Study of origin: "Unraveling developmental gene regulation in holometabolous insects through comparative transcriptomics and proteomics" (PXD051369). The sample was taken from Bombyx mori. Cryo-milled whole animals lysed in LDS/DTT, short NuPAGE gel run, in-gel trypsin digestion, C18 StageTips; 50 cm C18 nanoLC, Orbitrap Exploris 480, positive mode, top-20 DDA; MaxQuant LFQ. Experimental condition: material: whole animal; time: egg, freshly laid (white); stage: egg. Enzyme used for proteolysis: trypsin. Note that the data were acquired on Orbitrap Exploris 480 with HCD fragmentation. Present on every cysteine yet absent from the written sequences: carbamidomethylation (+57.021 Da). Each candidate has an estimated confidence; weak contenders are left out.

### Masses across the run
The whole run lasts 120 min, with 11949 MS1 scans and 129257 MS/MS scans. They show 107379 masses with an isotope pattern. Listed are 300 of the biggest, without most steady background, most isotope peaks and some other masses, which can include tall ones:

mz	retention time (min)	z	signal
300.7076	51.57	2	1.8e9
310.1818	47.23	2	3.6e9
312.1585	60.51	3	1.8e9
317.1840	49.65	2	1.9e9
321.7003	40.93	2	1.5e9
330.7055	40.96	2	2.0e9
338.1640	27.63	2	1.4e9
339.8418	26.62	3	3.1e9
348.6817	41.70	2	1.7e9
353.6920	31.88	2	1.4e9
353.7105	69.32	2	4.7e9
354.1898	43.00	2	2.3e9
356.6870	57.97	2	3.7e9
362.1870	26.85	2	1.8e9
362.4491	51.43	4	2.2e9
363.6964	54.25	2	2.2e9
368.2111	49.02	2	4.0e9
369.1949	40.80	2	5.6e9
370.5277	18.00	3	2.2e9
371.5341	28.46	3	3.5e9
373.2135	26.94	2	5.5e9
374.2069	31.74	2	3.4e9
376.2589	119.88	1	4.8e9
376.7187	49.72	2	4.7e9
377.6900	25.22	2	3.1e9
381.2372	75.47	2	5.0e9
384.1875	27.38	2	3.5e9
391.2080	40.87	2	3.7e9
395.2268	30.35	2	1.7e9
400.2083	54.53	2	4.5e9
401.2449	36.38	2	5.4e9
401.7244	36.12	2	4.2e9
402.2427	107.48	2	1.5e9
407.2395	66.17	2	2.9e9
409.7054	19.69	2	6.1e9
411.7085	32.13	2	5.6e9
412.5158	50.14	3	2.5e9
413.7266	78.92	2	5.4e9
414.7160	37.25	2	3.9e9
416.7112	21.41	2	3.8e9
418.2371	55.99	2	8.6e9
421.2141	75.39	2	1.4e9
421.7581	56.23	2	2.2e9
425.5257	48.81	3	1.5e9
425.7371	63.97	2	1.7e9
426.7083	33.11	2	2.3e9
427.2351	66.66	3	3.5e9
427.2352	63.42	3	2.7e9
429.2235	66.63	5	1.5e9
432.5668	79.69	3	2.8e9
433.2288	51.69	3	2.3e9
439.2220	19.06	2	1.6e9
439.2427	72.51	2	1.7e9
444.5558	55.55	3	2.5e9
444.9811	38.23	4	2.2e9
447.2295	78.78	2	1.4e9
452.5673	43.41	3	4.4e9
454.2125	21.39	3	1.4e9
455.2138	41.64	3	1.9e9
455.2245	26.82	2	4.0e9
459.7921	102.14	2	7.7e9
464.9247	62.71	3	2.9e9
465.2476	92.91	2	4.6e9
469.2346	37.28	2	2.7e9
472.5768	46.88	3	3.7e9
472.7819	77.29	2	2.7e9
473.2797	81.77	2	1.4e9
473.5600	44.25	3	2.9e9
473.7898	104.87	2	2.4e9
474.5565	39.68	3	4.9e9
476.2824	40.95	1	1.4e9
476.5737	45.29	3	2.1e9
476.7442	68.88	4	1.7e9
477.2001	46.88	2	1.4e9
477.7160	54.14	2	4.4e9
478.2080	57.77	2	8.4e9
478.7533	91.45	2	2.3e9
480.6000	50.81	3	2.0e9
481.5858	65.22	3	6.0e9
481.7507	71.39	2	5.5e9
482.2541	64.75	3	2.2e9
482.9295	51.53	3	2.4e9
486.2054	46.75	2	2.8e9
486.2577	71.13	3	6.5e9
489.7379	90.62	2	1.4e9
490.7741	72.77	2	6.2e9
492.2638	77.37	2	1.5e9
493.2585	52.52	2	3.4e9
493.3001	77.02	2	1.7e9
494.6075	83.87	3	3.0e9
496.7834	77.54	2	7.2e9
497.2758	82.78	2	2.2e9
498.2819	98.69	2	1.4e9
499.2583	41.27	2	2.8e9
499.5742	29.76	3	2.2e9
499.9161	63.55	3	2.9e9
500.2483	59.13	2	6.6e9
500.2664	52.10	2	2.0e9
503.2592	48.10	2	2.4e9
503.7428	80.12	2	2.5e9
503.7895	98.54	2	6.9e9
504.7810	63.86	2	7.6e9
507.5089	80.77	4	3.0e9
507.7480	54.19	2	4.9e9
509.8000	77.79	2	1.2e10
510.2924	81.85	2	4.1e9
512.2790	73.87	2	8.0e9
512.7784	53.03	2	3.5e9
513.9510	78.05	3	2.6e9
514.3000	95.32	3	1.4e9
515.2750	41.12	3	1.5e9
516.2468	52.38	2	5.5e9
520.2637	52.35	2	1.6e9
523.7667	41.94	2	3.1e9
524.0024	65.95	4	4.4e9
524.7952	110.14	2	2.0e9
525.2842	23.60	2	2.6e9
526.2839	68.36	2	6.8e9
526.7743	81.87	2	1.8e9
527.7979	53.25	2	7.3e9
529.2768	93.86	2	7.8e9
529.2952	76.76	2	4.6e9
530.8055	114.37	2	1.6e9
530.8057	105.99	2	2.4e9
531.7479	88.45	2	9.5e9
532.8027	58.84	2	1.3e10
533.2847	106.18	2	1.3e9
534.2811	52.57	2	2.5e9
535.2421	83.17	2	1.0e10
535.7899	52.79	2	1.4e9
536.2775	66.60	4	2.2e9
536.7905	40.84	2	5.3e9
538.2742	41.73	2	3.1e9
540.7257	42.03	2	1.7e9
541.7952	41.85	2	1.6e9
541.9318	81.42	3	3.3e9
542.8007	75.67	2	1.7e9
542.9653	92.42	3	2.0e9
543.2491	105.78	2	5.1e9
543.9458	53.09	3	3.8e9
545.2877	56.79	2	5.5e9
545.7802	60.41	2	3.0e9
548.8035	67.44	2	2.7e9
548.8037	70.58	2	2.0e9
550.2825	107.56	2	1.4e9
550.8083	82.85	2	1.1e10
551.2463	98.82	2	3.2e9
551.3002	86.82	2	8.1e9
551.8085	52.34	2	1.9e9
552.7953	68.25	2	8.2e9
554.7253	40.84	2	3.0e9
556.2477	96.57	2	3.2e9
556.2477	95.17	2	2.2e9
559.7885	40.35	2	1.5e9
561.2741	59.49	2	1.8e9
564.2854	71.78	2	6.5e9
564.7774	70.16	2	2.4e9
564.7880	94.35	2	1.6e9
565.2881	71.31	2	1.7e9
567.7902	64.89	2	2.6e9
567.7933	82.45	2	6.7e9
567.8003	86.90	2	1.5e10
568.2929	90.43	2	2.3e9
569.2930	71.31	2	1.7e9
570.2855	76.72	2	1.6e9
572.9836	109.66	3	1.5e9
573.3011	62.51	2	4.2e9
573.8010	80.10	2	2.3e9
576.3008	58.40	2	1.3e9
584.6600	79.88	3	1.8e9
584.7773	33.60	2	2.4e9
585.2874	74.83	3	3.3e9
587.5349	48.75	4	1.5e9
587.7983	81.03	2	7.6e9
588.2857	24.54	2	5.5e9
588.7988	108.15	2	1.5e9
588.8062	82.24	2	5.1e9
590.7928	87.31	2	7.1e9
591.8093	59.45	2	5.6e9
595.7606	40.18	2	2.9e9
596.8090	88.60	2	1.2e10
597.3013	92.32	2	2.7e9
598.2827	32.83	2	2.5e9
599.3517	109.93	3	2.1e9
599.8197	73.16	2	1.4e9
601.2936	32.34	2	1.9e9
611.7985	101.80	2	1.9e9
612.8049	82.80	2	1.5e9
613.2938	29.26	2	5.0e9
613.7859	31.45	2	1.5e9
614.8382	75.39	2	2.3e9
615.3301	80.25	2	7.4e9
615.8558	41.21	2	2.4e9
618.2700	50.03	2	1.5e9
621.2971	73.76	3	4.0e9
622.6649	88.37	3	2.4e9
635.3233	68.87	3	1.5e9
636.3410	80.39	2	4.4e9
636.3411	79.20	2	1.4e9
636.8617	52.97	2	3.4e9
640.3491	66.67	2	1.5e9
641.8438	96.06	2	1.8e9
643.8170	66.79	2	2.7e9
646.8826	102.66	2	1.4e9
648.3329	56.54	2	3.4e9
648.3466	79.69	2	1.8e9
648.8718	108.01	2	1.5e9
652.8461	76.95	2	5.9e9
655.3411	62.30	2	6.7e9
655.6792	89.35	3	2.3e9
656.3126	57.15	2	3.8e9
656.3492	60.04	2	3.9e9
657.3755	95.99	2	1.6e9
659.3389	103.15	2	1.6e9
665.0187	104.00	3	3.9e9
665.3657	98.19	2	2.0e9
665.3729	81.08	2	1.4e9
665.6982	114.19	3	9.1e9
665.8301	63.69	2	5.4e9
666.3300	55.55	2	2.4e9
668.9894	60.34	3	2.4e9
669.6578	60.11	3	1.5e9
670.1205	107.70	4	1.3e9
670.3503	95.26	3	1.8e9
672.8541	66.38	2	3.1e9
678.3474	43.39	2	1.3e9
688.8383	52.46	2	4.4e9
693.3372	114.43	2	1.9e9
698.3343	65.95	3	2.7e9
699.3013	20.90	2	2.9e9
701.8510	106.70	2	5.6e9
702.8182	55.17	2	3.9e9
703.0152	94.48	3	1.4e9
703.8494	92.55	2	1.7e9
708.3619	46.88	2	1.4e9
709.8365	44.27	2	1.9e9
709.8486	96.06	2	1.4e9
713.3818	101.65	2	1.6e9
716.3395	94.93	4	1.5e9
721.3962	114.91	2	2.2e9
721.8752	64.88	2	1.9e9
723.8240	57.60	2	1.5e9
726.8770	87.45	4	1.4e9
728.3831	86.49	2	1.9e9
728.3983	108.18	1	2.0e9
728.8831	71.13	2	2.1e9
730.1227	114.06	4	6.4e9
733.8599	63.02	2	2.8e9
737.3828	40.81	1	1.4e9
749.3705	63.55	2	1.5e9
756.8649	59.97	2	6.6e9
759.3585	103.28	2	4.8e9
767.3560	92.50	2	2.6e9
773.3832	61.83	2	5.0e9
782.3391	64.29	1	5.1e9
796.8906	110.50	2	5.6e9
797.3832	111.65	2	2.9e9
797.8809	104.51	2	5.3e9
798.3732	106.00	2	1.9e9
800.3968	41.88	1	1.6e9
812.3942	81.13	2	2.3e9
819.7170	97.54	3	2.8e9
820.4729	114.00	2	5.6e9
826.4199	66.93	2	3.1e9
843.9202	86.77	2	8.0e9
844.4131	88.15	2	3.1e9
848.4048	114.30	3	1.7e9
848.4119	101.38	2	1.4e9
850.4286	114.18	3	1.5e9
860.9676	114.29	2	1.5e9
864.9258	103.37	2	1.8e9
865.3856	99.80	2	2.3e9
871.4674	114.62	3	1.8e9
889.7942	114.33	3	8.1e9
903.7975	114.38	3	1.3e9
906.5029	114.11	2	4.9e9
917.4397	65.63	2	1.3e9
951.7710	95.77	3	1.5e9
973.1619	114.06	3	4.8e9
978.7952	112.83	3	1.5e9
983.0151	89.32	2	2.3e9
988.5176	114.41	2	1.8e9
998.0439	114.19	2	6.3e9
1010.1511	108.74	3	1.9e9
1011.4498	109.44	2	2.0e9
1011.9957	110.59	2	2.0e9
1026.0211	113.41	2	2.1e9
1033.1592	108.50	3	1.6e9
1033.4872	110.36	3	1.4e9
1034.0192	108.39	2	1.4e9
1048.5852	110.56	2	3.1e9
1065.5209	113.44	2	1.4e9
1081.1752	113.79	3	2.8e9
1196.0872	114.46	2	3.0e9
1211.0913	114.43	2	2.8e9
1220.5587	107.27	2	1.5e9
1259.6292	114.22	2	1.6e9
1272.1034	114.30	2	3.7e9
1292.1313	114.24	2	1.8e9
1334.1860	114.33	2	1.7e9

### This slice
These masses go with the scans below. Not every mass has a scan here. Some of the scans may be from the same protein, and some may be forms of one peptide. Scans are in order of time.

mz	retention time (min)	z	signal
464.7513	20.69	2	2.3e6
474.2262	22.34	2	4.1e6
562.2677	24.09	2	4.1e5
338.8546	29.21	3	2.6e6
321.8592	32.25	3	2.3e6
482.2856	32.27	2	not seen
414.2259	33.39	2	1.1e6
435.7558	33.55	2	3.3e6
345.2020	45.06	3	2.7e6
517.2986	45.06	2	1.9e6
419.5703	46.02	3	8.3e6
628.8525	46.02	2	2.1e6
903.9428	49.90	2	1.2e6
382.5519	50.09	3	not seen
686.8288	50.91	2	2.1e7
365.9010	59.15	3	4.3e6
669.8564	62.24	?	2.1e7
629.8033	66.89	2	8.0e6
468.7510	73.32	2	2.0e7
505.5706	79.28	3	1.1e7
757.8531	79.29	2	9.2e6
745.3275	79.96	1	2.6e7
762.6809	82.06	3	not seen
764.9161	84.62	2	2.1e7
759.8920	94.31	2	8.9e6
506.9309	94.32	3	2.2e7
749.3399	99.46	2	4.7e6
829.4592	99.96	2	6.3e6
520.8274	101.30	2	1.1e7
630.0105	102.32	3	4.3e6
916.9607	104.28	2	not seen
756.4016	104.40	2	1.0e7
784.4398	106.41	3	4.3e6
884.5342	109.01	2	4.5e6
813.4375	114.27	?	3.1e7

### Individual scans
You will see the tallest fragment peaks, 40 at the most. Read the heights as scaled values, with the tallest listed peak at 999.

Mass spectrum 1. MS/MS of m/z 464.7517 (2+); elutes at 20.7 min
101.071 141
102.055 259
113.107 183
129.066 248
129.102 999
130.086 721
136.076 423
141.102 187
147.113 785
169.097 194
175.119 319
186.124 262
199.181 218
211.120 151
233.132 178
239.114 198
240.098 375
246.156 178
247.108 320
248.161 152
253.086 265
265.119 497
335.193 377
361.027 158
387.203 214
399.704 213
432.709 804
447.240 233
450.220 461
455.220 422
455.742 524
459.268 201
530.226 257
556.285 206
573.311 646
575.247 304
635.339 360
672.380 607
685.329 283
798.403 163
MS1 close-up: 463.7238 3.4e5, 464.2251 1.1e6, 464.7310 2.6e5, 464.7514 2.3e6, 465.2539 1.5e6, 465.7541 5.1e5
Explained peaks: y1 +R = 175.119, y2 +A = 246.156, y4 +NV = 459.268, y5 +N = 573.311, y6 +V = 672.380, y5-17 = 556.285, b2-18 = 239.114, b2-17 = 240.098, a1 = 101.071, precursor-18^2 = 455.742
Call: QQVNNVAR
Posterior probability: 99%
Source protein: Signal transducer and activator of transcription (100302627, A0A8R2QX78)

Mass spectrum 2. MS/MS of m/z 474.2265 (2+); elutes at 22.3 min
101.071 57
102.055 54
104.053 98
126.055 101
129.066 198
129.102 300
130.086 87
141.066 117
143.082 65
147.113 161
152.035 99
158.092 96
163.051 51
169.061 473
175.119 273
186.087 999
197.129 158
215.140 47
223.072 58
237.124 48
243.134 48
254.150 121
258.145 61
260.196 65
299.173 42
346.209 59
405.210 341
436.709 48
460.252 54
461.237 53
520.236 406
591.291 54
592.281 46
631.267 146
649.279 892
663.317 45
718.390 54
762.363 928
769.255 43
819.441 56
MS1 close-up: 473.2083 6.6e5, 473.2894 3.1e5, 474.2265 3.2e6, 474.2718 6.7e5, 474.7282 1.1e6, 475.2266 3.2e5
Explained peaks: y1 +R = 175.119, y3 +TE = 405.210, y4 +D = 520.236, y5 +E = 649.279, y6 +I = 762.363, b2 +GQ = 186.087, b3 +I = 299.173, y5-18 = 631.267, y7-18^2 = 436.709, b2-17 = 169.061, a2 = 158.092, internal IE-28 = 215.140, internal IE = 243.134, imm. Q = 101.071, imm. E = 102.055
Call: GQIEDTER
Posterior probability: 90%
Source protein: Signal transducer and activator of transcription (100302627, A0A8R2QX78)

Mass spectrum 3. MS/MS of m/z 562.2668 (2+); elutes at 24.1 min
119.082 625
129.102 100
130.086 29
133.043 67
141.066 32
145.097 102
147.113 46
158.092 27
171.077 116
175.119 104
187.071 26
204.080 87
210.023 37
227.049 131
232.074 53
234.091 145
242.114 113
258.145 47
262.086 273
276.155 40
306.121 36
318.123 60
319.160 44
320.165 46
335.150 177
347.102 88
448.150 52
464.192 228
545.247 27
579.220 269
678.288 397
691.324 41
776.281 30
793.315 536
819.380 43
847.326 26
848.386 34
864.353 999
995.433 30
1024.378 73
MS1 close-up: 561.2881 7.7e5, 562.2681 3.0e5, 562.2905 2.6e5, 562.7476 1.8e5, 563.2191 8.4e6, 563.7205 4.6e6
Explained peaks: y1 +K = 147.113, y2 +E = 276.155, y9 = 995.433, b8 = 848.386, y1-18 = 129.102, y1-17 = 130.086, y2-18 = 258.145
Call: KGTESVMDEK
Posterior probability: 90%
Source protein: Signal transducer and activator of transcription (100302627, A0A8R2QX78)
Likely co-fragmented peptide: TCADVDECR [z=2] - y1 = 175.119, b2 = 262.086, y2 = 335.150, b4 = 448.150, y3 = 464.192, y4 = 579.220, y5 = 678.288, y6 = 793.315, y7 = 864.353, y8 = 1024.378

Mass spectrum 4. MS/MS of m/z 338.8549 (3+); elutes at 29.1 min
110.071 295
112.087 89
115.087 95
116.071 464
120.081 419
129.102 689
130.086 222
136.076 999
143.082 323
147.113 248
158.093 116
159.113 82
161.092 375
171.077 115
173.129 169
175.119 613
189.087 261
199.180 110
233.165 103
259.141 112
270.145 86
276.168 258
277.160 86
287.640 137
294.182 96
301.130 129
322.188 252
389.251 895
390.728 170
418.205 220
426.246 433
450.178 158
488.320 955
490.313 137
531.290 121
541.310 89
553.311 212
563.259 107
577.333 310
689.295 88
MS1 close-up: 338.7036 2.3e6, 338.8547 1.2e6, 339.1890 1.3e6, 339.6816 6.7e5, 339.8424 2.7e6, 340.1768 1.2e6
Explained peaks: y1 +R = 175.119, y5 = 553.311, y5^2 = 277.160, y7^2 +AR = 390.728, y8^2 +A = 426.246, y1-17 = 158.093, imm. R-17 = 112.087, imm. Y = 136.076
Call: YAARPPSPR
Posterior probability: 80%
Source protein: 2-hydroxyacyl-CoA lyase (692884, Q2F5Z5), if the peptide is right

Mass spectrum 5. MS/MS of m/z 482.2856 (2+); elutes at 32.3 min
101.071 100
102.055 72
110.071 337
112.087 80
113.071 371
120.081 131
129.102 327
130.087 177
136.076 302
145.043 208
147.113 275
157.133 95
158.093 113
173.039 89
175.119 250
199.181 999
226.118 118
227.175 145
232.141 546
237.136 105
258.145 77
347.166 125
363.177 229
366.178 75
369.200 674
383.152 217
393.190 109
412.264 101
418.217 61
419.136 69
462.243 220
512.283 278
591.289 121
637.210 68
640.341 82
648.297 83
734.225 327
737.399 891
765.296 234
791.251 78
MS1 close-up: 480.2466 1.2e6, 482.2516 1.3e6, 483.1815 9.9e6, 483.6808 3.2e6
Explained peaks: y1 +K = 147.113, y4 +HVE = 512.283, y5 +Q = 640.341, y6 +P = 737.399, y6^2 = 369.200, b2 +LI = 227.175, y1-18 = 129.102, y1-17 = 130.087, y2-18 = 258.145, a2 = 199.181, internal PQ = 226.118, internal HV = 237.136, internal PQH = 363.177, internal HVE = 366.178, internal PQHV = 462.243, internal PQHVE = 591.289, imm. Q = 101.071, imm. E = 102.055, imm. H = 110.071
Call: LIPQHVEK
Posterior probability: 98%
Source protein: 2-hydroxyacyl-CoA lyase (692884, Q2F5Z5)

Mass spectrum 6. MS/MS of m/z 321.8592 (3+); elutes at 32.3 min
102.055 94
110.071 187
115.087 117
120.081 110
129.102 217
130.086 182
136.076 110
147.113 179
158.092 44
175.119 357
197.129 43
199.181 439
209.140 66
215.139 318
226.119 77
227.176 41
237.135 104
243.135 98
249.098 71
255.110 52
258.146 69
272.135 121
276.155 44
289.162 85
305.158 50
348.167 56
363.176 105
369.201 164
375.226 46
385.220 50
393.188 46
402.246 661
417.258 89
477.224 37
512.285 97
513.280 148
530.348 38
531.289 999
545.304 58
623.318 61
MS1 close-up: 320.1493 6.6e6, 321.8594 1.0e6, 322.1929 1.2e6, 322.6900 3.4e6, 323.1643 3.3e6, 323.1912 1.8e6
Same neutral mass as scan 5, at another charge and at about the same time. The peaks in common include scan 5's b2, y1, y4 and y6^2.
Explained peaks: y1 +K = 147.113, y2 +E = 276.155, y3 +V = 375.226, y4 +H = 512.285, y6^2 +PQ = 369.201, b2 +LI = 227.176, y1-18 = 129.102, y1-17 = 130.086, y2-18 = 258.146, y5-17 = 623.318, a2 = 199.181, internal PQH = 363.176, imm. E = 102.055, imm. H = 110.071
Call: LIPQHVEK
Posterior probability: 99%
Source protein: 2-hydroxyacyl-CoA lyase (692884, Q2F5Z5)

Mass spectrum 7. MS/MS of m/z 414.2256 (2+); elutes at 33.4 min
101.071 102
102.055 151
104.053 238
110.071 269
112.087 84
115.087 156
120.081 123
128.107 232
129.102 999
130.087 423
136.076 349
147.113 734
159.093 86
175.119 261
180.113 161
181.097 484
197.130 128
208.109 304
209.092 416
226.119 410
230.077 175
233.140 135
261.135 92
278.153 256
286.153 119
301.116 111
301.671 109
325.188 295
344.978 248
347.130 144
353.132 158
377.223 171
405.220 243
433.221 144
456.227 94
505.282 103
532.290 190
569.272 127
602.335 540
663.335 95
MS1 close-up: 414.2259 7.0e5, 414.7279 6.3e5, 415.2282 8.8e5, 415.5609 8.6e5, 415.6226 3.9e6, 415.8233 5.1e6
Explained peaks: y1 +K = 147.113, y2 +M = 278.153, y3 +V = 377.223, y4 +Q = 505.282, y5 +P = 602.335, y5^2 = 301.671, b2 +QP = 226.119, y1-18 = 129.102, y1-17 = 130.087, b2-18 = 208.109, b2-17 = 209.092, b4-18 = 433.221, b5-18 = 532.290, b6-18 = 663.335, a1 = 101.071, precursor-18^2 = 405.220, internal PQV = 325.188, internal PQVM = 456.227, imm. M = 104.053
Call: QPPQVMK
Posterior probability: 90%
Source protein: Signal transducer and activator of transcription (100302627, A0A8R2QX78)

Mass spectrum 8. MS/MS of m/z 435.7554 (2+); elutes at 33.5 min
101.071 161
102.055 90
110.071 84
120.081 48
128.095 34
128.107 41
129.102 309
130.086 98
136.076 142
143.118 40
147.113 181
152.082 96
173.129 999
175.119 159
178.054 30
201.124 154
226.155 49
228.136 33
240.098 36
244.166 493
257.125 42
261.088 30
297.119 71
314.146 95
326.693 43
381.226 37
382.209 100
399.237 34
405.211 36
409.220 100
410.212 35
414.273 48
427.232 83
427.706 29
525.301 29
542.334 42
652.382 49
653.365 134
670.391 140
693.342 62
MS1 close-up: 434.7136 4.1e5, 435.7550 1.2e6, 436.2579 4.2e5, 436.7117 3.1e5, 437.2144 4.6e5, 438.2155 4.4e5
Explained peaks: y1 +K = 147.113, y2 +P = 244.166, y4 +GI = 414.273, y5 +Q = 542.334, y6 +Q = 670.391, b2 +TV = 201.124, y1-18 = 129.102, y1-17 = 130.086, y2-18 = 226.155, y5-17 = 525.301, y6-17 = 653.365, a2 = 173.129, internal VQ = 228.136, internal QQ = 257.125, internal QQG = 314.146, internal QQGI = 427.232, imm. Q = 101.071
Call: TVQQGIPK
Posterior probability: 99%
Source protein: 2-hydroxyacyl-CoA lyase (692884, Q2F5Z5)

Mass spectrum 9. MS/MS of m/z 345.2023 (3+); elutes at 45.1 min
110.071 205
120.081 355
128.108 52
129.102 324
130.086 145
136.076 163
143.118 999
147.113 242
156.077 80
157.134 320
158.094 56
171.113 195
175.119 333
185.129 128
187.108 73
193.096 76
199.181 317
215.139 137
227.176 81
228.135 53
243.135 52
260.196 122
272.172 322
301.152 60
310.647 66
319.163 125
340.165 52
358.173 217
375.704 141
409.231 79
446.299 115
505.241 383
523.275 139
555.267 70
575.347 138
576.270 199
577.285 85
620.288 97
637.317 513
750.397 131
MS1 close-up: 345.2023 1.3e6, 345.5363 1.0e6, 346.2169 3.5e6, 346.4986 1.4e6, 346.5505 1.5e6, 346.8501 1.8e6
Explained peaks: y1 +R = 175.119, y2 +P = 272.172, y3 +H = 409.231, y4 +N = 523.275, y5 +N = 637.317, y5^2 = 319.163, y6 +L = 750.397, y6^2 = 375.704, b2 +GL = 171.113, y1-17 = 158.094, y5-17 = 620.288, y5-17^2 = 310.647, a2 = 143.118, internal LL-28 = 199.181, internal LL = 227.176, internal LN = 228.135, imm. H = 110.071
Call: GLLLNNHPR
Posterior probability: 99%
Source protein: 2-hydroxyacyl-CoA lyase (692884, Q2F5Z5)

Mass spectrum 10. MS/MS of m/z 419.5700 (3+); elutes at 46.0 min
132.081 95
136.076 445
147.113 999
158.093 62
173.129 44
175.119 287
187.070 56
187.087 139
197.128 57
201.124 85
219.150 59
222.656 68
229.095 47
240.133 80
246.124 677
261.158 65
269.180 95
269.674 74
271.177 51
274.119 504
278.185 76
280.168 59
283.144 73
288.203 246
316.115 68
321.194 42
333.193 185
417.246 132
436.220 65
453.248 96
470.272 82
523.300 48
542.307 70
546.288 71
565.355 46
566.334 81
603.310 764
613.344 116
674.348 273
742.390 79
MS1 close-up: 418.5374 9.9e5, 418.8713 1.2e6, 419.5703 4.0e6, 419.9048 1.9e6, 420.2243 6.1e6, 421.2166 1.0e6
Explained peaks: y1 +R = 175.119, y2 +I = 288.203, y3 +E = 417.246, y4 +E = 546.288, y5 +G = 603.310, y6 +A = 674.348, b4 = 470.272, y1-17 = 158.093, y2-17 = 271.177, b2-17 = 240.133, b4-17 = 453.248, b5-17 = 566.334, internal GEE = 316.115
Call: QKVNIAGEEIR
Posterior probability: 99%
Source protein: Signal transducer and activator of transcription (100302627, A0A8R2QX78)

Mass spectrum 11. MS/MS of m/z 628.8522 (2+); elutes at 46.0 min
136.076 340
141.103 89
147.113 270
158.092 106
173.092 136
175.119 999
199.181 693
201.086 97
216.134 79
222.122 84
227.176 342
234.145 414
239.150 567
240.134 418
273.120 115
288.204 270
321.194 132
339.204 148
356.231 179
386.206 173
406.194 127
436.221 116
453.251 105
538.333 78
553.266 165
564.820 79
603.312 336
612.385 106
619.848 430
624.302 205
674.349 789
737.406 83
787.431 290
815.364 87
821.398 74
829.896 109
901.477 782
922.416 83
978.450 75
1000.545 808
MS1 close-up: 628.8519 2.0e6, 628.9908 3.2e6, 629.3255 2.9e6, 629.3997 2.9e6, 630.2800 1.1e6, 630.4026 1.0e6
The same neutral mass as scan 10, in a different charge state and at about the same time. Recurring here: that scan's y1, y2, y5 and y6.
Explained peaks: y1 +R = 175.119, y2 +I = 288.204, y5 +GEE = 603.312, y6 +A = 674.349, y7 +I = 787.431, y8 +N = 901.477, y9 +V = 1000.545, y10^2 +K = 564.820, b3 +QKV = 356.231, y1-17 = 158.092, b2-18 = 239.150, b2-17 = 240.134, b3-17 = 339.204, b4-17 = 453.251, precursor-18^2 = 619.848
Call: QKVNIAGEEIR
Posterior probability: 99%
Source protein: Signal transducer and activator of transcription (100302627, A0A8R2QX78)

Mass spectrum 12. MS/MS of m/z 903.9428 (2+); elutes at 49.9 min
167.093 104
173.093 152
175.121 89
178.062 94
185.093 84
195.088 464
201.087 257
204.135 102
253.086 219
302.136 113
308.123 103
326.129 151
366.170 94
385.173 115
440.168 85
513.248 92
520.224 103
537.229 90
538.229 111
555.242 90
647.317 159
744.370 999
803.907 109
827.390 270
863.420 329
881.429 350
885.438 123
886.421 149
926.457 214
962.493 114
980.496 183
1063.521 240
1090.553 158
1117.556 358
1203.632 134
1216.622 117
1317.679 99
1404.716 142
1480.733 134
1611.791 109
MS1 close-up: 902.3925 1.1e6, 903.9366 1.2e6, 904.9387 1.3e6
Explained peaks: y1 +R = 175.121, y8 = 962.493, y9 +Q = 1090.553, y10 +L = 1203.632, y12 +NY = 1480.733, y13 +M = 1611.791, b2 +GH = 195.088, b3 +M = 326.129, b4 +N = 440.168, b3-18 = 308.123, a2 = 167.093
Call: GHMNYLQQQTVTTER with an M+1 precursor
Posterior probability: 90%
Source protein: Signal transducer and activator of transcription (100302627, A0A8R2QX78)

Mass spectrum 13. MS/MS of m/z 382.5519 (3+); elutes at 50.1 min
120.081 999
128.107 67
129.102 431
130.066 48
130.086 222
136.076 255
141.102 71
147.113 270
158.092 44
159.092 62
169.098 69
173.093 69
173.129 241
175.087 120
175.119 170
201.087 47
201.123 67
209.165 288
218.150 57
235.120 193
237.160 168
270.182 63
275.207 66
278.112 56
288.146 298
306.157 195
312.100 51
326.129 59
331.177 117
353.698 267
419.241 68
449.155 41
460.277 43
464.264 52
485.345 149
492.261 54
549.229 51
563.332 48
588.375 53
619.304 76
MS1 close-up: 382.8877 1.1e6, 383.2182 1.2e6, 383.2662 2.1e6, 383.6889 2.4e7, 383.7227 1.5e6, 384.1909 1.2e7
Explained peaks: y1 +K = 147.113, y4 +EAI = 460.277, y5 +K = 588.375, b2 +TV = 201.123, y1-18 = 129.102, y1-17 = 130.086, y8-18^2 = 464.264, a2 = 173.129
Call: TVEDIKEAIK
Posterior probability: 90%
Source protein: 2-hydroxyacyl-CoA lyase (692884, Q2F5Z5)

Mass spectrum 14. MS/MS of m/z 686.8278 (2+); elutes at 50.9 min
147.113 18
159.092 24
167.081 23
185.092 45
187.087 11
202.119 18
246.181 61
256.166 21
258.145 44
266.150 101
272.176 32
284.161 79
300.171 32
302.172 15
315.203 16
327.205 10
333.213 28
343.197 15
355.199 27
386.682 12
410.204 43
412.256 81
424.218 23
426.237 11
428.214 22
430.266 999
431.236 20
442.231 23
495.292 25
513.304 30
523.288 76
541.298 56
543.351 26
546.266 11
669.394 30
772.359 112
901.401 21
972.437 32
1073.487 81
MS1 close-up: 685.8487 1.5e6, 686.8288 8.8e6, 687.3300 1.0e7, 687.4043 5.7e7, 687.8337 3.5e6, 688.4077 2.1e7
Explained peaks: y3 +QQR = 431.236, y4 +D = 546.266, y6 +PE = 772.359, y6^2 = 386.682, y7 +E = 901.401, y8 +A = 972.437, y9 +T = 1073.487, b2 +IW = 300.171, a2 = 272.176, imm. W = 159.092
Call: IWTAEPEDQQR
Posterior probability: 99%
Source protein: Signal transducer and activator of transcription (100302627, A0A8R2QX78)

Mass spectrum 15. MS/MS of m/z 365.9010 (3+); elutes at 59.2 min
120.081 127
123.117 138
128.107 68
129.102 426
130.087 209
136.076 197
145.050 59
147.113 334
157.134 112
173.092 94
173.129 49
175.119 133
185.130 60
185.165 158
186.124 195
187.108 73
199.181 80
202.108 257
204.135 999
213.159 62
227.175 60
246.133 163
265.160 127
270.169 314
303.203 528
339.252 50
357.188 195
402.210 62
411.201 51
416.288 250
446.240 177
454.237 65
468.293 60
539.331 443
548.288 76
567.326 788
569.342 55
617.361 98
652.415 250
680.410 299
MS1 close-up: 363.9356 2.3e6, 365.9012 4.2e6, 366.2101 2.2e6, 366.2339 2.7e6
Explained peaks: y1 +K = 147.113, y2 +G = 204.135, y3 +V = 303.203, y4 +I = 416.288, b3 +AER = 357.188, b4 +P = 454.237, b5 +L = 567.326, b6 +I = 680.410, y1-18 = 129.102, y1-17 = 130.087, y2-18 = 186.124, y2-17 = 187.108, a2 = 173.092, a5 = 539.331, a6 = 652.415, internal IV-28 = 185.165, internal LI-28 = 199.181, internal IV = 213.159, internal LI = 227.175
Call: AERPLIIVGK
Posterior probability: 99%
Source protein: 2-hydroxyacyl-CoA lyase (692884, Q2F5Z5)

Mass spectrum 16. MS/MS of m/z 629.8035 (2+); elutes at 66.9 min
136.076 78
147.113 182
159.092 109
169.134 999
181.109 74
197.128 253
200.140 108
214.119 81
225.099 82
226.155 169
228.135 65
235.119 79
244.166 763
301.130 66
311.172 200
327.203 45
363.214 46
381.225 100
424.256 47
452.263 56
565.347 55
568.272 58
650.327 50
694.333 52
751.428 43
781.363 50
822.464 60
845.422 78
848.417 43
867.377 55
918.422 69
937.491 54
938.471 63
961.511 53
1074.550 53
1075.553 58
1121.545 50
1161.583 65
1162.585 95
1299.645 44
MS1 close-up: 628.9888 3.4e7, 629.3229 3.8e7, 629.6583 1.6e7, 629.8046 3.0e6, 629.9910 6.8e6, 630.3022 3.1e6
Explained peaks: y7 = 848.417, y8 +L = 961.511, y9 +C = 1121.545, imm. W = 159.092
Call: HCLASWIESR
Posterior probability: 90%
Source protein: Signal transducer and activator of transcription (100302627, A0A8R2QX78)

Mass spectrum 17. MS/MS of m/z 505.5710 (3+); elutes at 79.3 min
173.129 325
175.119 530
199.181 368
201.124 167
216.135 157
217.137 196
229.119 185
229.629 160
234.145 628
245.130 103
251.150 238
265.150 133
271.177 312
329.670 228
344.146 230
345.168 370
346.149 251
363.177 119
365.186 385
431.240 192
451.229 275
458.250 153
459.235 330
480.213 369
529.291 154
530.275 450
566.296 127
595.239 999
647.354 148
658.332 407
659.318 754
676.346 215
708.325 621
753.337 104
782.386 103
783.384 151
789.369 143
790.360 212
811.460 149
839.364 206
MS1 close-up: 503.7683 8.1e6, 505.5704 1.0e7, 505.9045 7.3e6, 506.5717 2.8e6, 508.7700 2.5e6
Explained peaks: y2 +SK = 234.145, y3 +M = 365.186, y4 +D = 480.213, y5 +D = 595.239, y6 +L = 708.325, y7 +M = 839.364, b3 +QPH = 363.177, b6 +LAE = 676.346, y2-18 = 216.135, b3-18 = 345.168, b3-17 = 346.149, b4-18 = 458.250, b4-17 = 459.235, b4-18^2 = 229.629, b5-18 = 529.291, b5-17 = 530.275, b5-18^2 = 265.150, b6-18 = 658.332, b6-17 = 659.318, b6-18^2 = 329.670, b7-18 = 789.369, b7-17 = 790.360, internal LD-28 = 201.124, internal ML-28 = 217.137, internal LD = 229.119, internal ML = 245.130, internal HL = 251.150, internal LDD = 344.146, internal HLAE = 451.229
Call: QPHLAEMLDDMSK
Posterior probability: 99%
Source protein: Signal transducer and activator of transcription (100302627, A0A8R2QX78)

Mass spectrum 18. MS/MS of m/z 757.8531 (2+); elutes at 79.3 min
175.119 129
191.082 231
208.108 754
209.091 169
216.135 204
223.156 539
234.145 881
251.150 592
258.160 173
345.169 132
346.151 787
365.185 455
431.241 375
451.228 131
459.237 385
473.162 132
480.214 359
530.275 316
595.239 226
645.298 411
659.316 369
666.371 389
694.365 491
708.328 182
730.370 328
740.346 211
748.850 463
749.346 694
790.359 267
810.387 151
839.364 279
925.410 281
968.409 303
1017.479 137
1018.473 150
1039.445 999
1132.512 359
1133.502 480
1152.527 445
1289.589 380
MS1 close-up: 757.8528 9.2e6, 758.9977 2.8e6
The same neutral mass as scan 17, at another charge and at about the same time. Shared peaks include that scan's y2, y3, y4, y5, y6 and y7.
Explained peaks: y2 +SK = 234.145, y3 +M = 365.185, y4 +D = 480.214, y5 +D = 595.239, y6 +L = 708.328, y7 +M = 839.364, y8 +E = 968.409, y9 +A = 1039.445, y10 +L = 1152.527, y11 +H = 1289.589, y11^2 = 645.298, y2-18 = 216.135, b2-18 = 208.108, b2-17 = 209.091, b3-18 = 345.169, b3-17 = 346.151, b4-17 = 459.237, b5-17 = 530.275, b6-17 = 659.316, b7-17 = 790.359, b9-18 = 1017.479, b9-17 = 1018.473, b10-18 = 1132.512, b10-17 = 1133.502, precursor-18^2 = 748.850, precursor-17^2 = 749.346, internal HL-28 = 223.156, internal HL = 251.150, internal HLAE = 451.228
Call: QPHLAEMLDDMSK
Posterior probability: 99%
Source protein: Signal transducer and activator of transcription (100302627, A0A8R2QX78)

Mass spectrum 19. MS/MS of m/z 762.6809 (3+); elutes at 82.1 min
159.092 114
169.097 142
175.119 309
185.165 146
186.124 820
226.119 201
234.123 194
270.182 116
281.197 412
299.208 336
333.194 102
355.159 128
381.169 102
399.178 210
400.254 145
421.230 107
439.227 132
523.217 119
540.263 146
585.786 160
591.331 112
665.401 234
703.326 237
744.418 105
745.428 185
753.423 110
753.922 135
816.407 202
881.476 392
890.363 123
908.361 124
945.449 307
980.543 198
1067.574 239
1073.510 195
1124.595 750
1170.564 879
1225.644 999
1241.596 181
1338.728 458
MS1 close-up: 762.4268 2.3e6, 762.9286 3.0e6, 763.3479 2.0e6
Explained peaks: y1 +R = 175.119, y4 +AYM = 540.263, y5 +Y = 703.326, y6 +L = 816.407, y7 +E = 945.449, y8 +Q = 1073.510, y9 +P = 1170.564, y9^2 = 585.786, y10 +A = 1241.596, b3 +NFH = 399.178, b8^2 = 523.217, b3-18 = 381.169, b7-18 = 890.363, a2 = 234.123, internal PQE = 355.159
Call: NFHMQYSHAPQELYAYMR
Posterior probability: 99%
Source protein: Signal transducer and activator of transcription (100302627, A0A8R2QX78)
Likely co-fragmented peptide: GKLTGSVTDLITYR [z=2] - b2 = 186.124, b3 = 299.208, b4 = 400.254, y3 = 439.227, y5 = 665.401, y7 = 881.476, y8 = 980.543, y9 = 1067.574, y10 = 1124.595, y11 = 1225.644, y12 = 1338.728

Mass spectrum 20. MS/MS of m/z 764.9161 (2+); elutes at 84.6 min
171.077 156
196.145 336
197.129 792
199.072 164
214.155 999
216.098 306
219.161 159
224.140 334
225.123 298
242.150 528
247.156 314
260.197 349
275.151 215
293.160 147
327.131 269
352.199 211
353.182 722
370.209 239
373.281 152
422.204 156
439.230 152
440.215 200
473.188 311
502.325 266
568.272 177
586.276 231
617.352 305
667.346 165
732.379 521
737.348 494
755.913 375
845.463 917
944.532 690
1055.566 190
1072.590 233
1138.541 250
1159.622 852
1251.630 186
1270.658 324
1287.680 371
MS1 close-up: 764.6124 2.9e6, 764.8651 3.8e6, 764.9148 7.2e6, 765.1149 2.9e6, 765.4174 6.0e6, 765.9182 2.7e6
Explained peaks: y2 +IK = 260.197, y3 +L = 373.281, y4 +E = 502.325, y5 +D = 617.352, y6 +D = 732.379, y7 +L = 845.463, y8 +V = 944.532, y9 +Q = 1072.590, y10 +S = 1159.622, y11 +Q = 1287.680, b2 +QL = 242.150, b3 +Q = 370.209, y9-17 = 1055.566, y11-17 = 1270.658, b2-18 = 224.140, b2-17 = 225.123, b3-18 = 352.199, b3-17 = 353.182, b4-18 = 439.230, b4-17 = 440.215, b5-17 = 568.272, b6-17 = 667.346, b10-18 = 1138.541, b11-18 = 1251.630, a2 = 214.155, precursor-18^2 = 755.913, internal QS = 216.098, internal LDDE = 473.188
Call: QLQSQVLDDELIK
Posterior probability: 99%
Source protein: Signal transducer and activator of transcription (100302627, A0A8R2QX78)

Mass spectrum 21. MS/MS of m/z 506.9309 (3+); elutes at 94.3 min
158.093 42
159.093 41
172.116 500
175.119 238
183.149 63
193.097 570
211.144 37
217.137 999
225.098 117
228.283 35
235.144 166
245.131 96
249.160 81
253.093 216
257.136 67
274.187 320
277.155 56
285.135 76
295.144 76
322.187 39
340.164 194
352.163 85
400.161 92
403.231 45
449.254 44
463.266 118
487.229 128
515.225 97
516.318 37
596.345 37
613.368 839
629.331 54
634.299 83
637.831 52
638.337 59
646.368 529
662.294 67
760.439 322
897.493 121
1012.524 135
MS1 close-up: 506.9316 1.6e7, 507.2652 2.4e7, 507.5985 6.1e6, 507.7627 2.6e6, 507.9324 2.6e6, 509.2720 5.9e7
Explained peaks: y1 +R = 175.119, y2 +V = 274.187, y3 +E = 403.231, y4 +I = 516.318, y5 +P = 613.368, y6 +F = 760.439, y7 +H = 897.493, y7^2 = 449.254, y8 +D = 1012.524, y10^2 +YV = 637.831, b2 +MI = 245.131, y1-17 = 158.093, y5-17 = 596.345, a2 = 217.137, internal PI-28 = 183.149, internal PI = 211.144, internal DH-28 = 225.098, internal IY-28 = 249.160, internal DH = 253.093, internal IY = 277.155, internal HF = 285.135, internal VDH = 352.163, internal DHF = 400.161, internal YVDH = 515.225, y10^2 M+1 = 638.337
Call: MIYVDHFPIEVR
Posterior probability: 99%
Source protein: Signal transducer and activator of transcription (100302627, A0A8R2QX78)

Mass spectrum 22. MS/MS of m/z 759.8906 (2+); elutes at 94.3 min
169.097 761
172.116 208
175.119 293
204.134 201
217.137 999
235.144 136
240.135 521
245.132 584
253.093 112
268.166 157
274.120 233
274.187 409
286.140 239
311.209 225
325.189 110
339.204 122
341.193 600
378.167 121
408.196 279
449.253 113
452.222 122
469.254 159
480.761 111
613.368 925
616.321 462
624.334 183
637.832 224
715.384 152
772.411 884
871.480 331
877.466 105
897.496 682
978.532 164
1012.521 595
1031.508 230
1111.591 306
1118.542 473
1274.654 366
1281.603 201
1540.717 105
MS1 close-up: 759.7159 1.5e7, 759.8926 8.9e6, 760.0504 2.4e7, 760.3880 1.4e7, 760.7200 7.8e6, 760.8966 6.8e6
The same neutral mass as scan 21, at another charge and at about the same time. Shared peaks include scan 21's b2, y1, y2, y5, y7, y7^2, y8 and y10^2.
Explained peaks: y1 +R = 175.119, y2 +V = 274.187, y5 +PIE = 613.368, y7 +HF = 897.496, y7^2 = 449.253, y8 +D = 1012.521, y9 +V = 1111.591, y10 +Y = 1274.654, y10^2 = 637.832, b2 +MI = 245.132, b3 +Y = 408.196, a2 = 217.137, internal DH = 253.093, internal YVD = 378.167
Call: MIYVDHFPIEVR
Posterior probability: 99%
Source protein: Signal transducer and activator of transcription (100302627, A0A8R2QX78)
Likely co-fragmented peptide: APAVGIDLGTTYSCVGVFQHGK [z=3] - b2 = 169.097, y2 = 204.134, b3 = 240.135, b4 = 339.204, y3 = 341.193, y4 = 469.254, y5 = 616.321, b7 = 624.334, y7 = 772.411, y8 = 871.480, y9 = 1031.508, y10 = 1118.542, y11 = 1281.603, y14 = 1540.717

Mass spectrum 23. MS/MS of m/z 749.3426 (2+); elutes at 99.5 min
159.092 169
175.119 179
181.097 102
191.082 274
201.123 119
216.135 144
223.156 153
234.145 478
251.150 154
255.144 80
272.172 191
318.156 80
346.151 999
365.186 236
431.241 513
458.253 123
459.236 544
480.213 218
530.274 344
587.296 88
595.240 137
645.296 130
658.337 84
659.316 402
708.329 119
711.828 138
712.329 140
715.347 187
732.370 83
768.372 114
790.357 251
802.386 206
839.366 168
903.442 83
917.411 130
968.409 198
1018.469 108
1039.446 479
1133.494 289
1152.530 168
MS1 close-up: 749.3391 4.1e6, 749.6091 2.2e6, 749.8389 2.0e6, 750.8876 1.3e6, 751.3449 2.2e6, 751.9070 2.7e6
Relative to scan 17, the neutral mass is about 17.02 Da lighter. The peaks in common include that scan's y2, y3, y4, y5, y6 and y7. Moved by the same mass: scan 17's b3 to 346.151, b6 to 659.316.
Explained peaks: y2 +SK = 234.145, y3 +M = 365.186, y4 +D = 480.213, y5 +D = 595.240, y6 +L = 708.329, y7 +M = 839.366, y8 +E = 968.409, y9 +A = 1039.446, y10 +L = 1152.530, y11^2 +H = 645.296, b3 +[Gln->pyro-Glu]-QPH = 346.151, b4 +L = 459.236, b5 +A = 530.274, b6 +E = 659.316, b7 +M = 790.357, b8 +L = 903.442, b9 +D = 1018.469, b10 +D = 1133.494, y2-18 = 216.135, b2-18 = 191.082, a2 = 181.097, a3 = 318.156, a4 = 431.241, internal HL-28 = 223.156, internal HL = 251.150
Call: [Gln->pyro-Glu]-QPHLAEMLDDMSK
Posterior probability: 99%
Source protein: Signal transducer and activator of transcription (100302627, A0A8R2QX78)

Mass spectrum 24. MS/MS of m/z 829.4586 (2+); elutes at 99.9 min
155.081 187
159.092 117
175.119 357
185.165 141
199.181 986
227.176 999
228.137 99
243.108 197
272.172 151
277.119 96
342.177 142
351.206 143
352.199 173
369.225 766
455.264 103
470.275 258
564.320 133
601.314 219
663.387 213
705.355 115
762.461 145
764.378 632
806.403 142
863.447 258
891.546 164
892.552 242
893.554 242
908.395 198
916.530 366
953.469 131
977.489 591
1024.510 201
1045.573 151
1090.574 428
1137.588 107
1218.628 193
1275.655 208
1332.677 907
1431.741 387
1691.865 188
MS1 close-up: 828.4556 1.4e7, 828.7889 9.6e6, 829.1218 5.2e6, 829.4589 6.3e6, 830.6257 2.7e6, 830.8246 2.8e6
Explained peaks: y1 +R = 175.119, y2 +P = 272.172, y3 +P = 369.225, y4 +T = 470.275, y5 +M = 601.314, y6 +Y = 764.378, y7 +V = 863.447, y8 +N = 977.489, y9 +L = 1090.574, y10 +Q = 1218.628, y11 +G = 1275.655, y12 +G = 1332.677, y13 +V = 1431.741, b2 +LL = 227.176, y3-17 = 352.199, a2 = 199.181, internal LN = 228.137, internal GGQ = 243.108, internal VGGQ = 342.177, internal QLNV = 455.264
Call: LLVGGQLNVYMTPPR
Posterior probability: 99%
Source protein: Signal transducer and activator of transcription (100302627, A0A8R2QX78)

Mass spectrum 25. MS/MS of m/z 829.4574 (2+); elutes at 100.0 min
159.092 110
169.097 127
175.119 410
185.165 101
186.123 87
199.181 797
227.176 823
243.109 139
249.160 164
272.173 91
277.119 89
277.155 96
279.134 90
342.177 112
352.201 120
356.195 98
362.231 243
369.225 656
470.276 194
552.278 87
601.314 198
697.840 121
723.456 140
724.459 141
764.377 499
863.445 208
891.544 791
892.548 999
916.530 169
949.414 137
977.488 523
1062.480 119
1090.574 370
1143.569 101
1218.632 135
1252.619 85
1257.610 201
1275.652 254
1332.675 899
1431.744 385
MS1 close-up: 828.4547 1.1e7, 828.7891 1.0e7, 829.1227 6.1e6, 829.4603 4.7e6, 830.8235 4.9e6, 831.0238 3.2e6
The same precursor as scan 24 and at about the same time. Recurring here: that scan's y6, y7, y8, y9, y10, y11, y12 and y13.
Explained peaks: y1 +R = 175.119, y2 +P = 272.173, y3 +P = 369.225, y4 +T = 470.276, y5 +M = 601.314, y6 +Y = 764.377, y7 +V = 863.445, y8 +N = 977.488, y9 +L = 1090.574, y10 +Q = 1218.632, y11 +G = 1275.652, y12 +G = 1332.675, y13 +V = 1431.744, b2 +LL = 227.176, y3-17 = 352.201, a2 = 199.181, internal GGQ = 243.109, internal VGGQ = 342.177, internal QLN = 356.195
Call: LLVGGQLNVYMTPPR
Posterior probability: 99%
Source protein: Signal transducer and activator of transcription (100302627, A0A8R2QX78)

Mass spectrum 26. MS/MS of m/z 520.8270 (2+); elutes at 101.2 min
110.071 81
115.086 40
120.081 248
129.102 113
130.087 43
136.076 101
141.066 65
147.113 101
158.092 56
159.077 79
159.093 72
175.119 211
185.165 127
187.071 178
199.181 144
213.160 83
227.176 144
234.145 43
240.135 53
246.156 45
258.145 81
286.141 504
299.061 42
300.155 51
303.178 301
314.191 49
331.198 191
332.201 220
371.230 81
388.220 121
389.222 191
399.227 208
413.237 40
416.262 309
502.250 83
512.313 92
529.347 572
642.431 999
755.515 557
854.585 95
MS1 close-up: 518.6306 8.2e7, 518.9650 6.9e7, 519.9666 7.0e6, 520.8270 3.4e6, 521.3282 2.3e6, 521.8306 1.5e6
Explained peaks: y1 +R = 175.119, y2 +A = 246.156, y3 +G = 303.178, y4 +L = 416.262, y5 +L = 529.347, y6 +L = 642.431, y7 +I = 755.515, y8 +V = 854.585, b2 +AD = 187.071, b3 +V = 286.141, b4 +I = 399.227, b5 +L = 512.313, y1-17 = 158.092, a2 = 159.077, a3 = 258.145, a4 = 371.230, internal VI-28 = 185.165, internal IL-28 = 199.181, internal VI = 213.160, internal IL = 227.176
Call: ADVILLLGAR
Posterior probability: 99%
Source protein: 2-hydroxyacyl-CoA lyase (692884, Q2F5Z5)

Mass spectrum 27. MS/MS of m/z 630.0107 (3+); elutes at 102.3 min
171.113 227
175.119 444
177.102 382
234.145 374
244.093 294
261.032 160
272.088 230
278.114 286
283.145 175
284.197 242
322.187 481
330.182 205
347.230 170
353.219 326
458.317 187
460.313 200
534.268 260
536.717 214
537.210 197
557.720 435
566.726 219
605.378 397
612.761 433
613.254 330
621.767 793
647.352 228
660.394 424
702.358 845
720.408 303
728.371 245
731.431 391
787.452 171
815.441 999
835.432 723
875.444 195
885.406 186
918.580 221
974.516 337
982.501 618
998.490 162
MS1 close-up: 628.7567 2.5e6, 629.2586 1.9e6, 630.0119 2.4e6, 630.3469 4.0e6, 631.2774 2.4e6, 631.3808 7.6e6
Explained peaks: y2 +SK = 234.145, y3 +L = 347.230, y4 +L = 460.313, y6 +AE = 660.394, y7 +A = 731.431, y9 +DQ = 974.516, b3 +LAH = 322.187, b5 +PD = 534.268, b7 +PA = 702.358, b8 +L = 815.441, a8 = 787.452, internal ALV = 284.197
Call: LAHPDPALVDQAAELLSK
Posterior probability: 99%
Source protein: 2-hydroxyacyl-CoA lyase (692884, Q2F5Z5)
Likely co-fragmented peptide: GGYFDDFGIIR [z=2] - y1 = 175.119, b3 = 278.114, y5 = 605.378, y6 = 720.408, y7 = 835.432, y8 = 982.501

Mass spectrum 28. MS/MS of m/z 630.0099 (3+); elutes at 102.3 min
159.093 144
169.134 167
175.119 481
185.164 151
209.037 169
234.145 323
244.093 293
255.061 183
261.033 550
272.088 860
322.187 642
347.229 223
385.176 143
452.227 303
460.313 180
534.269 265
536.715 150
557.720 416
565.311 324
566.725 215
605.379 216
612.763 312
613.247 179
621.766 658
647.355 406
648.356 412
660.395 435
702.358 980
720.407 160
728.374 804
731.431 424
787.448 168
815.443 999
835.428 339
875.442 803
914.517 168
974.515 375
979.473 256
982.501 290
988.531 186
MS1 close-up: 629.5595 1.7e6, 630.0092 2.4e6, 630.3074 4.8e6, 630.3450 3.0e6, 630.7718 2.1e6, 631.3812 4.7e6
Same precursor as scan 27 and at about the same time. Shared peaks include that scan's b7, b8, y2, y3, y4, y6, y7 and y9.
Explained peaks: y2 +SK = 234.145, y3 +L = 347.229, y4 +L = 460.313, y6 +AE = 660.395, y7 +A = 731.431, y9 +DQ = 974.515, b3 +LAH = 322.187, b5 +PD = 534.269, b7 +PA = 702.358, b8 +L = 815.443, b9 +V = 914.517, a8 = 787.448
Call: LAHPDPALVDQAAELLSK
Posterior probability: 99%
Source protein: 2-hydroxyacyl-CoA lyase (692884, Q2F5Z5)
Likely co-fragmented peptide: GGYFDDFGIIR [z=2] - y1 = 175.119, y5 = 605.379, y6 = 720.407, y7 = 835.428, y8 = 982.501

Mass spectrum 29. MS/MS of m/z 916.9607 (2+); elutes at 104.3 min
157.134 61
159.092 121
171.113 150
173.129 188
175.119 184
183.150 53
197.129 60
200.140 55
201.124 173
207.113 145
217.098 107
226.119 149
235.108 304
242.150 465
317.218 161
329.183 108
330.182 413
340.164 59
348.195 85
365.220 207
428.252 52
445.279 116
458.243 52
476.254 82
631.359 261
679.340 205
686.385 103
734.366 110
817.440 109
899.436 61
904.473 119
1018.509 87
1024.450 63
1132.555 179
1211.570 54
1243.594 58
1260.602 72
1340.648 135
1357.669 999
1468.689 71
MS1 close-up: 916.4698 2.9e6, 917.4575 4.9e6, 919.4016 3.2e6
Explained peaks: y3 +GLK = 317.218, y4 +Q = 445.279, y5 +W = 631.359, y6 +W = 817.440, y7 +S = 904.473, y8 +N = 1018.509, y9 +N = 1132.555, y10 +Q = 1260.602, y11 +P = 1357.669, y11^2 = 679.340, b2 +FS = 235.108, b3 +L = 348.195, b4 +Q = 476.254, y4-17 = 428.252, y10-17 = 1243.594, y11-17 = 1340.648, y12-17 = 1468.689, y12-18^2 = 734.366, b2-18 = 217.098, b3-18 = 330.182, b4-18 = 458.243, a2 = 207.113, internal GL = 171.113, internal SL-28 = 173.129, internal SL = 201.124, internal QP = 226.119, internal LQ = 242.150, internal SLQ = 329.183, internal PQN = 340.164, imm. W = 159.092
Call: FSLQPQNNSWWQGLK
Posterior probability: 99%
Source protein: 2-hydroxyacyl-CoA lyase (692884, Q2F5Z5)

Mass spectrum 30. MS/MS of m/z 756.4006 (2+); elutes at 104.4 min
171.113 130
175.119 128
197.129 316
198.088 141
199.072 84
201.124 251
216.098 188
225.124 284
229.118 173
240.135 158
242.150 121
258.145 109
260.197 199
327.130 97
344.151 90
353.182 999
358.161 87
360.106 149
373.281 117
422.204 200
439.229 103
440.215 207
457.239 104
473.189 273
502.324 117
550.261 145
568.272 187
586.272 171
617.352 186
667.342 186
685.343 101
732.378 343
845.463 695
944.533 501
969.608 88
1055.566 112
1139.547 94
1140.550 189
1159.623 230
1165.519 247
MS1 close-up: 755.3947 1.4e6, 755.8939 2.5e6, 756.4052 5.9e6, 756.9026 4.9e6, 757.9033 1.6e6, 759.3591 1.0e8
Relative to scan 20, this peptide measures about 17.03 Da lighter. Shared peaks include that scan's y2, y3, y4, y5, y6, y7, y8 and y10. Moved by the same mass: that scan's b2 to 225.124, b3 to 353.182.
Explained peaks: y2 +IK = 260.197, y3 +L = 373.281, y4 +E = 502.324, y5 +D = 617.352, y6 +D = 732.378, y7 +L = 845.463, y8 +V = 944.533, y10 +SQ = 1159.623, b2 +[Gln->pyro-Glu]-QL = 225.124, b3 +Q = 353.182, b4 +S = 440.215, b5 +Q = 568.272, b6 +V = 667.342, y9-17 = 1055.566, b4-18 = 422.204, b5-18 = 550.261, a2 = 197.129, internal QS-18 = 198.088, internal LD-28 = 201.124, internal QS = 216.098, internal LD = 229.118, internal LQ = 242.150, internal DEL = 358.161, internal DDE = 360.106, internal LQSQ = 457.239, internal LDDE = 473.189
Call: [Gln->pyro-Glu]-QLQSQVLDDELIK
Posterior probability: 99%
Source protein: Signal transducer and activator of transcription (100302627, A0A8R2QX78)

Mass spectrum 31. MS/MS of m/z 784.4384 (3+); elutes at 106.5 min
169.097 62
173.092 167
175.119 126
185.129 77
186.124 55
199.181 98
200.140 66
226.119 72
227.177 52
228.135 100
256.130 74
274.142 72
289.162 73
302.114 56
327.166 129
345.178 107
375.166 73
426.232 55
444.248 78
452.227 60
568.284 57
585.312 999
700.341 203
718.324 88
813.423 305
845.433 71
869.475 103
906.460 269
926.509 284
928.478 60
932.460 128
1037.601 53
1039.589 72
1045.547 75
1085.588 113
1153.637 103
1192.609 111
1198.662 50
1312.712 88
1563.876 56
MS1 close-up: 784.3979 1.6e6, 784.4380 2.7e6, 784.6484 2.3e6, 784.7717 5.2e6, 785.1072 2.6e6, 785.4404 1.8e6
Explained peaks: y1 +R = 175.119, y2 +N = 289.162, y5 +PQA = 585.312, y6 +D = 700.341, y7 +I = 813.423, y8 +L = 926.509, y9 +I = 1039.589, y10 +N = 1153.637, y14 = 1563.876, b2 +TA = 173.092, b3 +T = 274.142, b4 +A = 345.178, b5 +V = 444.248, b11 = 1085.588, b12 +I = 1198.662, b13 +N = 1312.712, y5-17 = 568.284, b3-18 = 256.130, b4-18 = 327.166, b5-18 = 426.232, internal II-28 = 199.181, internal IN-28 = 200.140, internal PQ = 226.119, internal II = 227.177, internal IN = 228.135
Call: TATAVTDKPSIINILIDPQANR
Posterior probability: 99%
Source protein: 2-hydroxyacyl-CoA lyase (692884, Q2F5Z5)

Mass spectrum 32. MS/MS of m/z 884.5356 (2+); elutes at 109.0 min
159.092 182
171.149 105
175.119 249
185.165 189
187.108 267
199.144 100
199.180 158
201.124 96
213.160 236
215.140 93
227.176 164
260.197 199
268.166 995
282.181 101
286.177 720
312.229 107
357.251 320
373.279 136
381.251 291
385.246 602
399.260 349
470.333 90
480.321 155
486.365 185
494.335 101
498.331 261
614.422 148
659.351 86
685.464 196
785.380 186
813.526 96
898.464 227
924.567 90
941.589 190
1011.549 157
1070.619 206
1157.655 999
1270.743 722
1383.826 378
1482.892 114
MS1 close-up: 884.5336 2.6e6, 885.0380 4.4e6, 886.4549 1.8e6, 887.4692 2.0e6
Explained peaks: y2 +LK = 260.197, y3 +L = 373.279, y4 +L = 486.365, y5 +Q = 614.422, y6 +A = 685.464, y7 +Q = 813.526, y8 +Q = 941.589, y9 +E = 1070.619, y10 +S = 1157.655, y11 +I = 1270.743, y12 +I = 1383.826, y13 +V = 1482.892, b2 +VS = 187.108, b3 +V = 286.177, b4 +V = 385.246, b5 +I = 498.331, b3-18 = 268.166, b5-18 = 480.321, a4 = 357.251, a5 = 470.333, internal VV-28 = 171.149, internal VI-28 = 185.165, internal VV = 199.144, internal II-28 = 199.180, internal IS = 201.124, internal VI = 213.160, internal II = 227.176, internal VVI = 312.229, internal SVVI = 399.260
Call: VSVVIISEQQAQLLLK
Posterior probability: 99%
Source protein: Signal transducer and activator of transcription (100302627, A0A8R2QX78)

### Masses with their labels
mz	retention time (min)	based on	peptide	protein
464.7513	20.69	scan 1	QQVNNVAR	Signal transducer and activator of transcription (A0A8R2QX78)
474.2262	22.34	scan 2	GQIEDTER	Signal transducer and activator of transcription (A0A8R2QX78)
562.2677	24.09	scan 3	KGTESVMDEK	Signal transducer and activator of transcription (A0A8R2QX78)
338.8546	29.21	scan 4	YAARPPSPR (uncertain)	2-hydroxyacyl-CoA lyase (Q2F5Z5), if the peptide is right
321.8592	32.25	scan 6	LIPQHVEK	2-hydroxyacyl-CoA lyase (Q2F5Z5)
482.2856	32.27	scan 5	LIPQHVEK	2-hydroxyacyl-CoA lyase (Q2F5Z5)
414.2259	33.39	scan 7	QPPQVMK	Signal transducer and activator of transcription (A0A8R2QX78)
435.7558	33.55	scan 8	TVQQGIPK	2-hydroxyacyl-CoA lyase (Q2F5Z5)
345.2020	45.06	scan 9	GLLLNNHPR	2-hydroxyacyl-CoA lyase (Q2F5Z5)
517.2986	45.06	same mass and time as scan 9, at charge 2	GLLLNNHPR	2-hydroxyacyl-CoA lyase (Q2F5Z5)
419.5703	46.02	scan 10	QKVNIAGEEIR	Signal transducer and activator of transcription (A0A8R2QX78)
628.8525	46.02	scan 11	QKVNIAGEEIR	Signal transducer and activator of transcription (A0A8R2QX78)
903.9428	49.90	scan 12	GHMNYLQQQTVTTER with an M+1 precursor	Signal transducer and activator of transcription (A0A8R2QX78)
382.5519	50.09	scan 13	TVEDIKEAIK	2-hydroxyacyl-CoA lyase (Q2F5Z5)
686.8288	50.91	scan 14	IWTAEPEDQQR	Signal transducer and activator of transcription (A0A8R2QX78)
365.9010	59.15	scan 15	AERPLIIVGK	2-hydroxyacyl-CoA lyase (Q2F5Z5)
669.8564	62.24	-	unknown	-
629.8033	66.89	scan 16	HCLASWIESR	Signal transducer and activator of transcription (A0A8R2QX78)
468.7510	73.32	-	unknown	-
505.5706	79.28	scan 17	QPHLAEMLDDMSK	Signal transducer and activator of transcription (A0A8R2QX78)
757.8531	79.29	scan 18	QPHLAEMLDDMSK	Signal transducer and activator of transcription (A0A8R2QX78)
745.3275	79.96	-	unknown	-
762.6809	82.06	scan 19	NFHMQYSHAPQELYAYMR	Signal transducer and activator of transcription (A0A8R2QX78)
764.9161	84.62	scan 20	QLQSQVLDDELIK	Signal transducer and activator of transcription (A0A8R2QX78)
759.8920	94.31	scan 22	MIYVDHFPIEVR	Signal transducer and activator of transcription (A0A8R2QX78)
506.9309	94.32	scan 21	MIYVDHFPIEVR	Signal transducer and activator of transcription (A0A8R2QX78)
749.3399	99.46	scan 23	[Gln->pyro-Glu]-QPHLAEMLDDMSK	Signal transducer and activator of transcription (A0A8R2QX78)
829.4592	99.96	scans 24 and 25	LLVGGQLNVYMTPPR	Signal transducer and activator of transcription (A0A8R2QX78)
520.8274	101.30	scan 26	ADVILLLGAR	2-hydroxyacyl-CoA lyase (Q2F5Z5)
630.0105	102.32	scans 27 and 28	LAHPDPALVDQAAELLSK	2-hydroxyacyl-CoA lyase (Q2F5Z5)
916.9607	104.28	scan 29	FSLQPQNNSWWQGLK	2-hydroxyacyl-CoA lyase (Q2F5Z5)
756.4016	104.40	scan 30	[Gln->pyro-Glu]-QLQSQVLDDELIK	Signal transducer and activator of transcription (A0A8R2QX78)
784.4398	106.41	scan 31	TATAVTDKPSIINILIDPQANR	2-hydroxyacyl-CoA lyase (Q2F5Z5)
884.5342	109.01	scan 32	VSVVIISEQQAQLLLK	Signal transducer and activator of transcription (A0A8R2QX78)
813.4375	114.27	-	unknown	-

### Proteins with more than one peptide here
- Scans 1, 2, 3, 7, 10, 11, 12, 14, 16, 17, 18, 19, 20, 21, 22, 23, 24, 25, 30 and 32: 14 peptides of Signal transducer and activator of transcription (100302627, A0A8R2QX78). These scans cover residues 20-52, 87-104, 144-154, 175-189, 198-205, 234-246, 283-290, 301-313, 332-338, 349-379 and 430-439 of its 770 residues.
- Scans 5, 6, 8, 9, 13, 15, 26, 27, 28, 29 and 31: 9 peptides of 2-hydroxyacyl-CoA lyase (692884, Q2F5Z5). These scans cover residues 159-166, 209-236, 287-296, 355-369, 398-405, 422-430 and 549-580 of its 593 residues. Scan 4 may belong here too.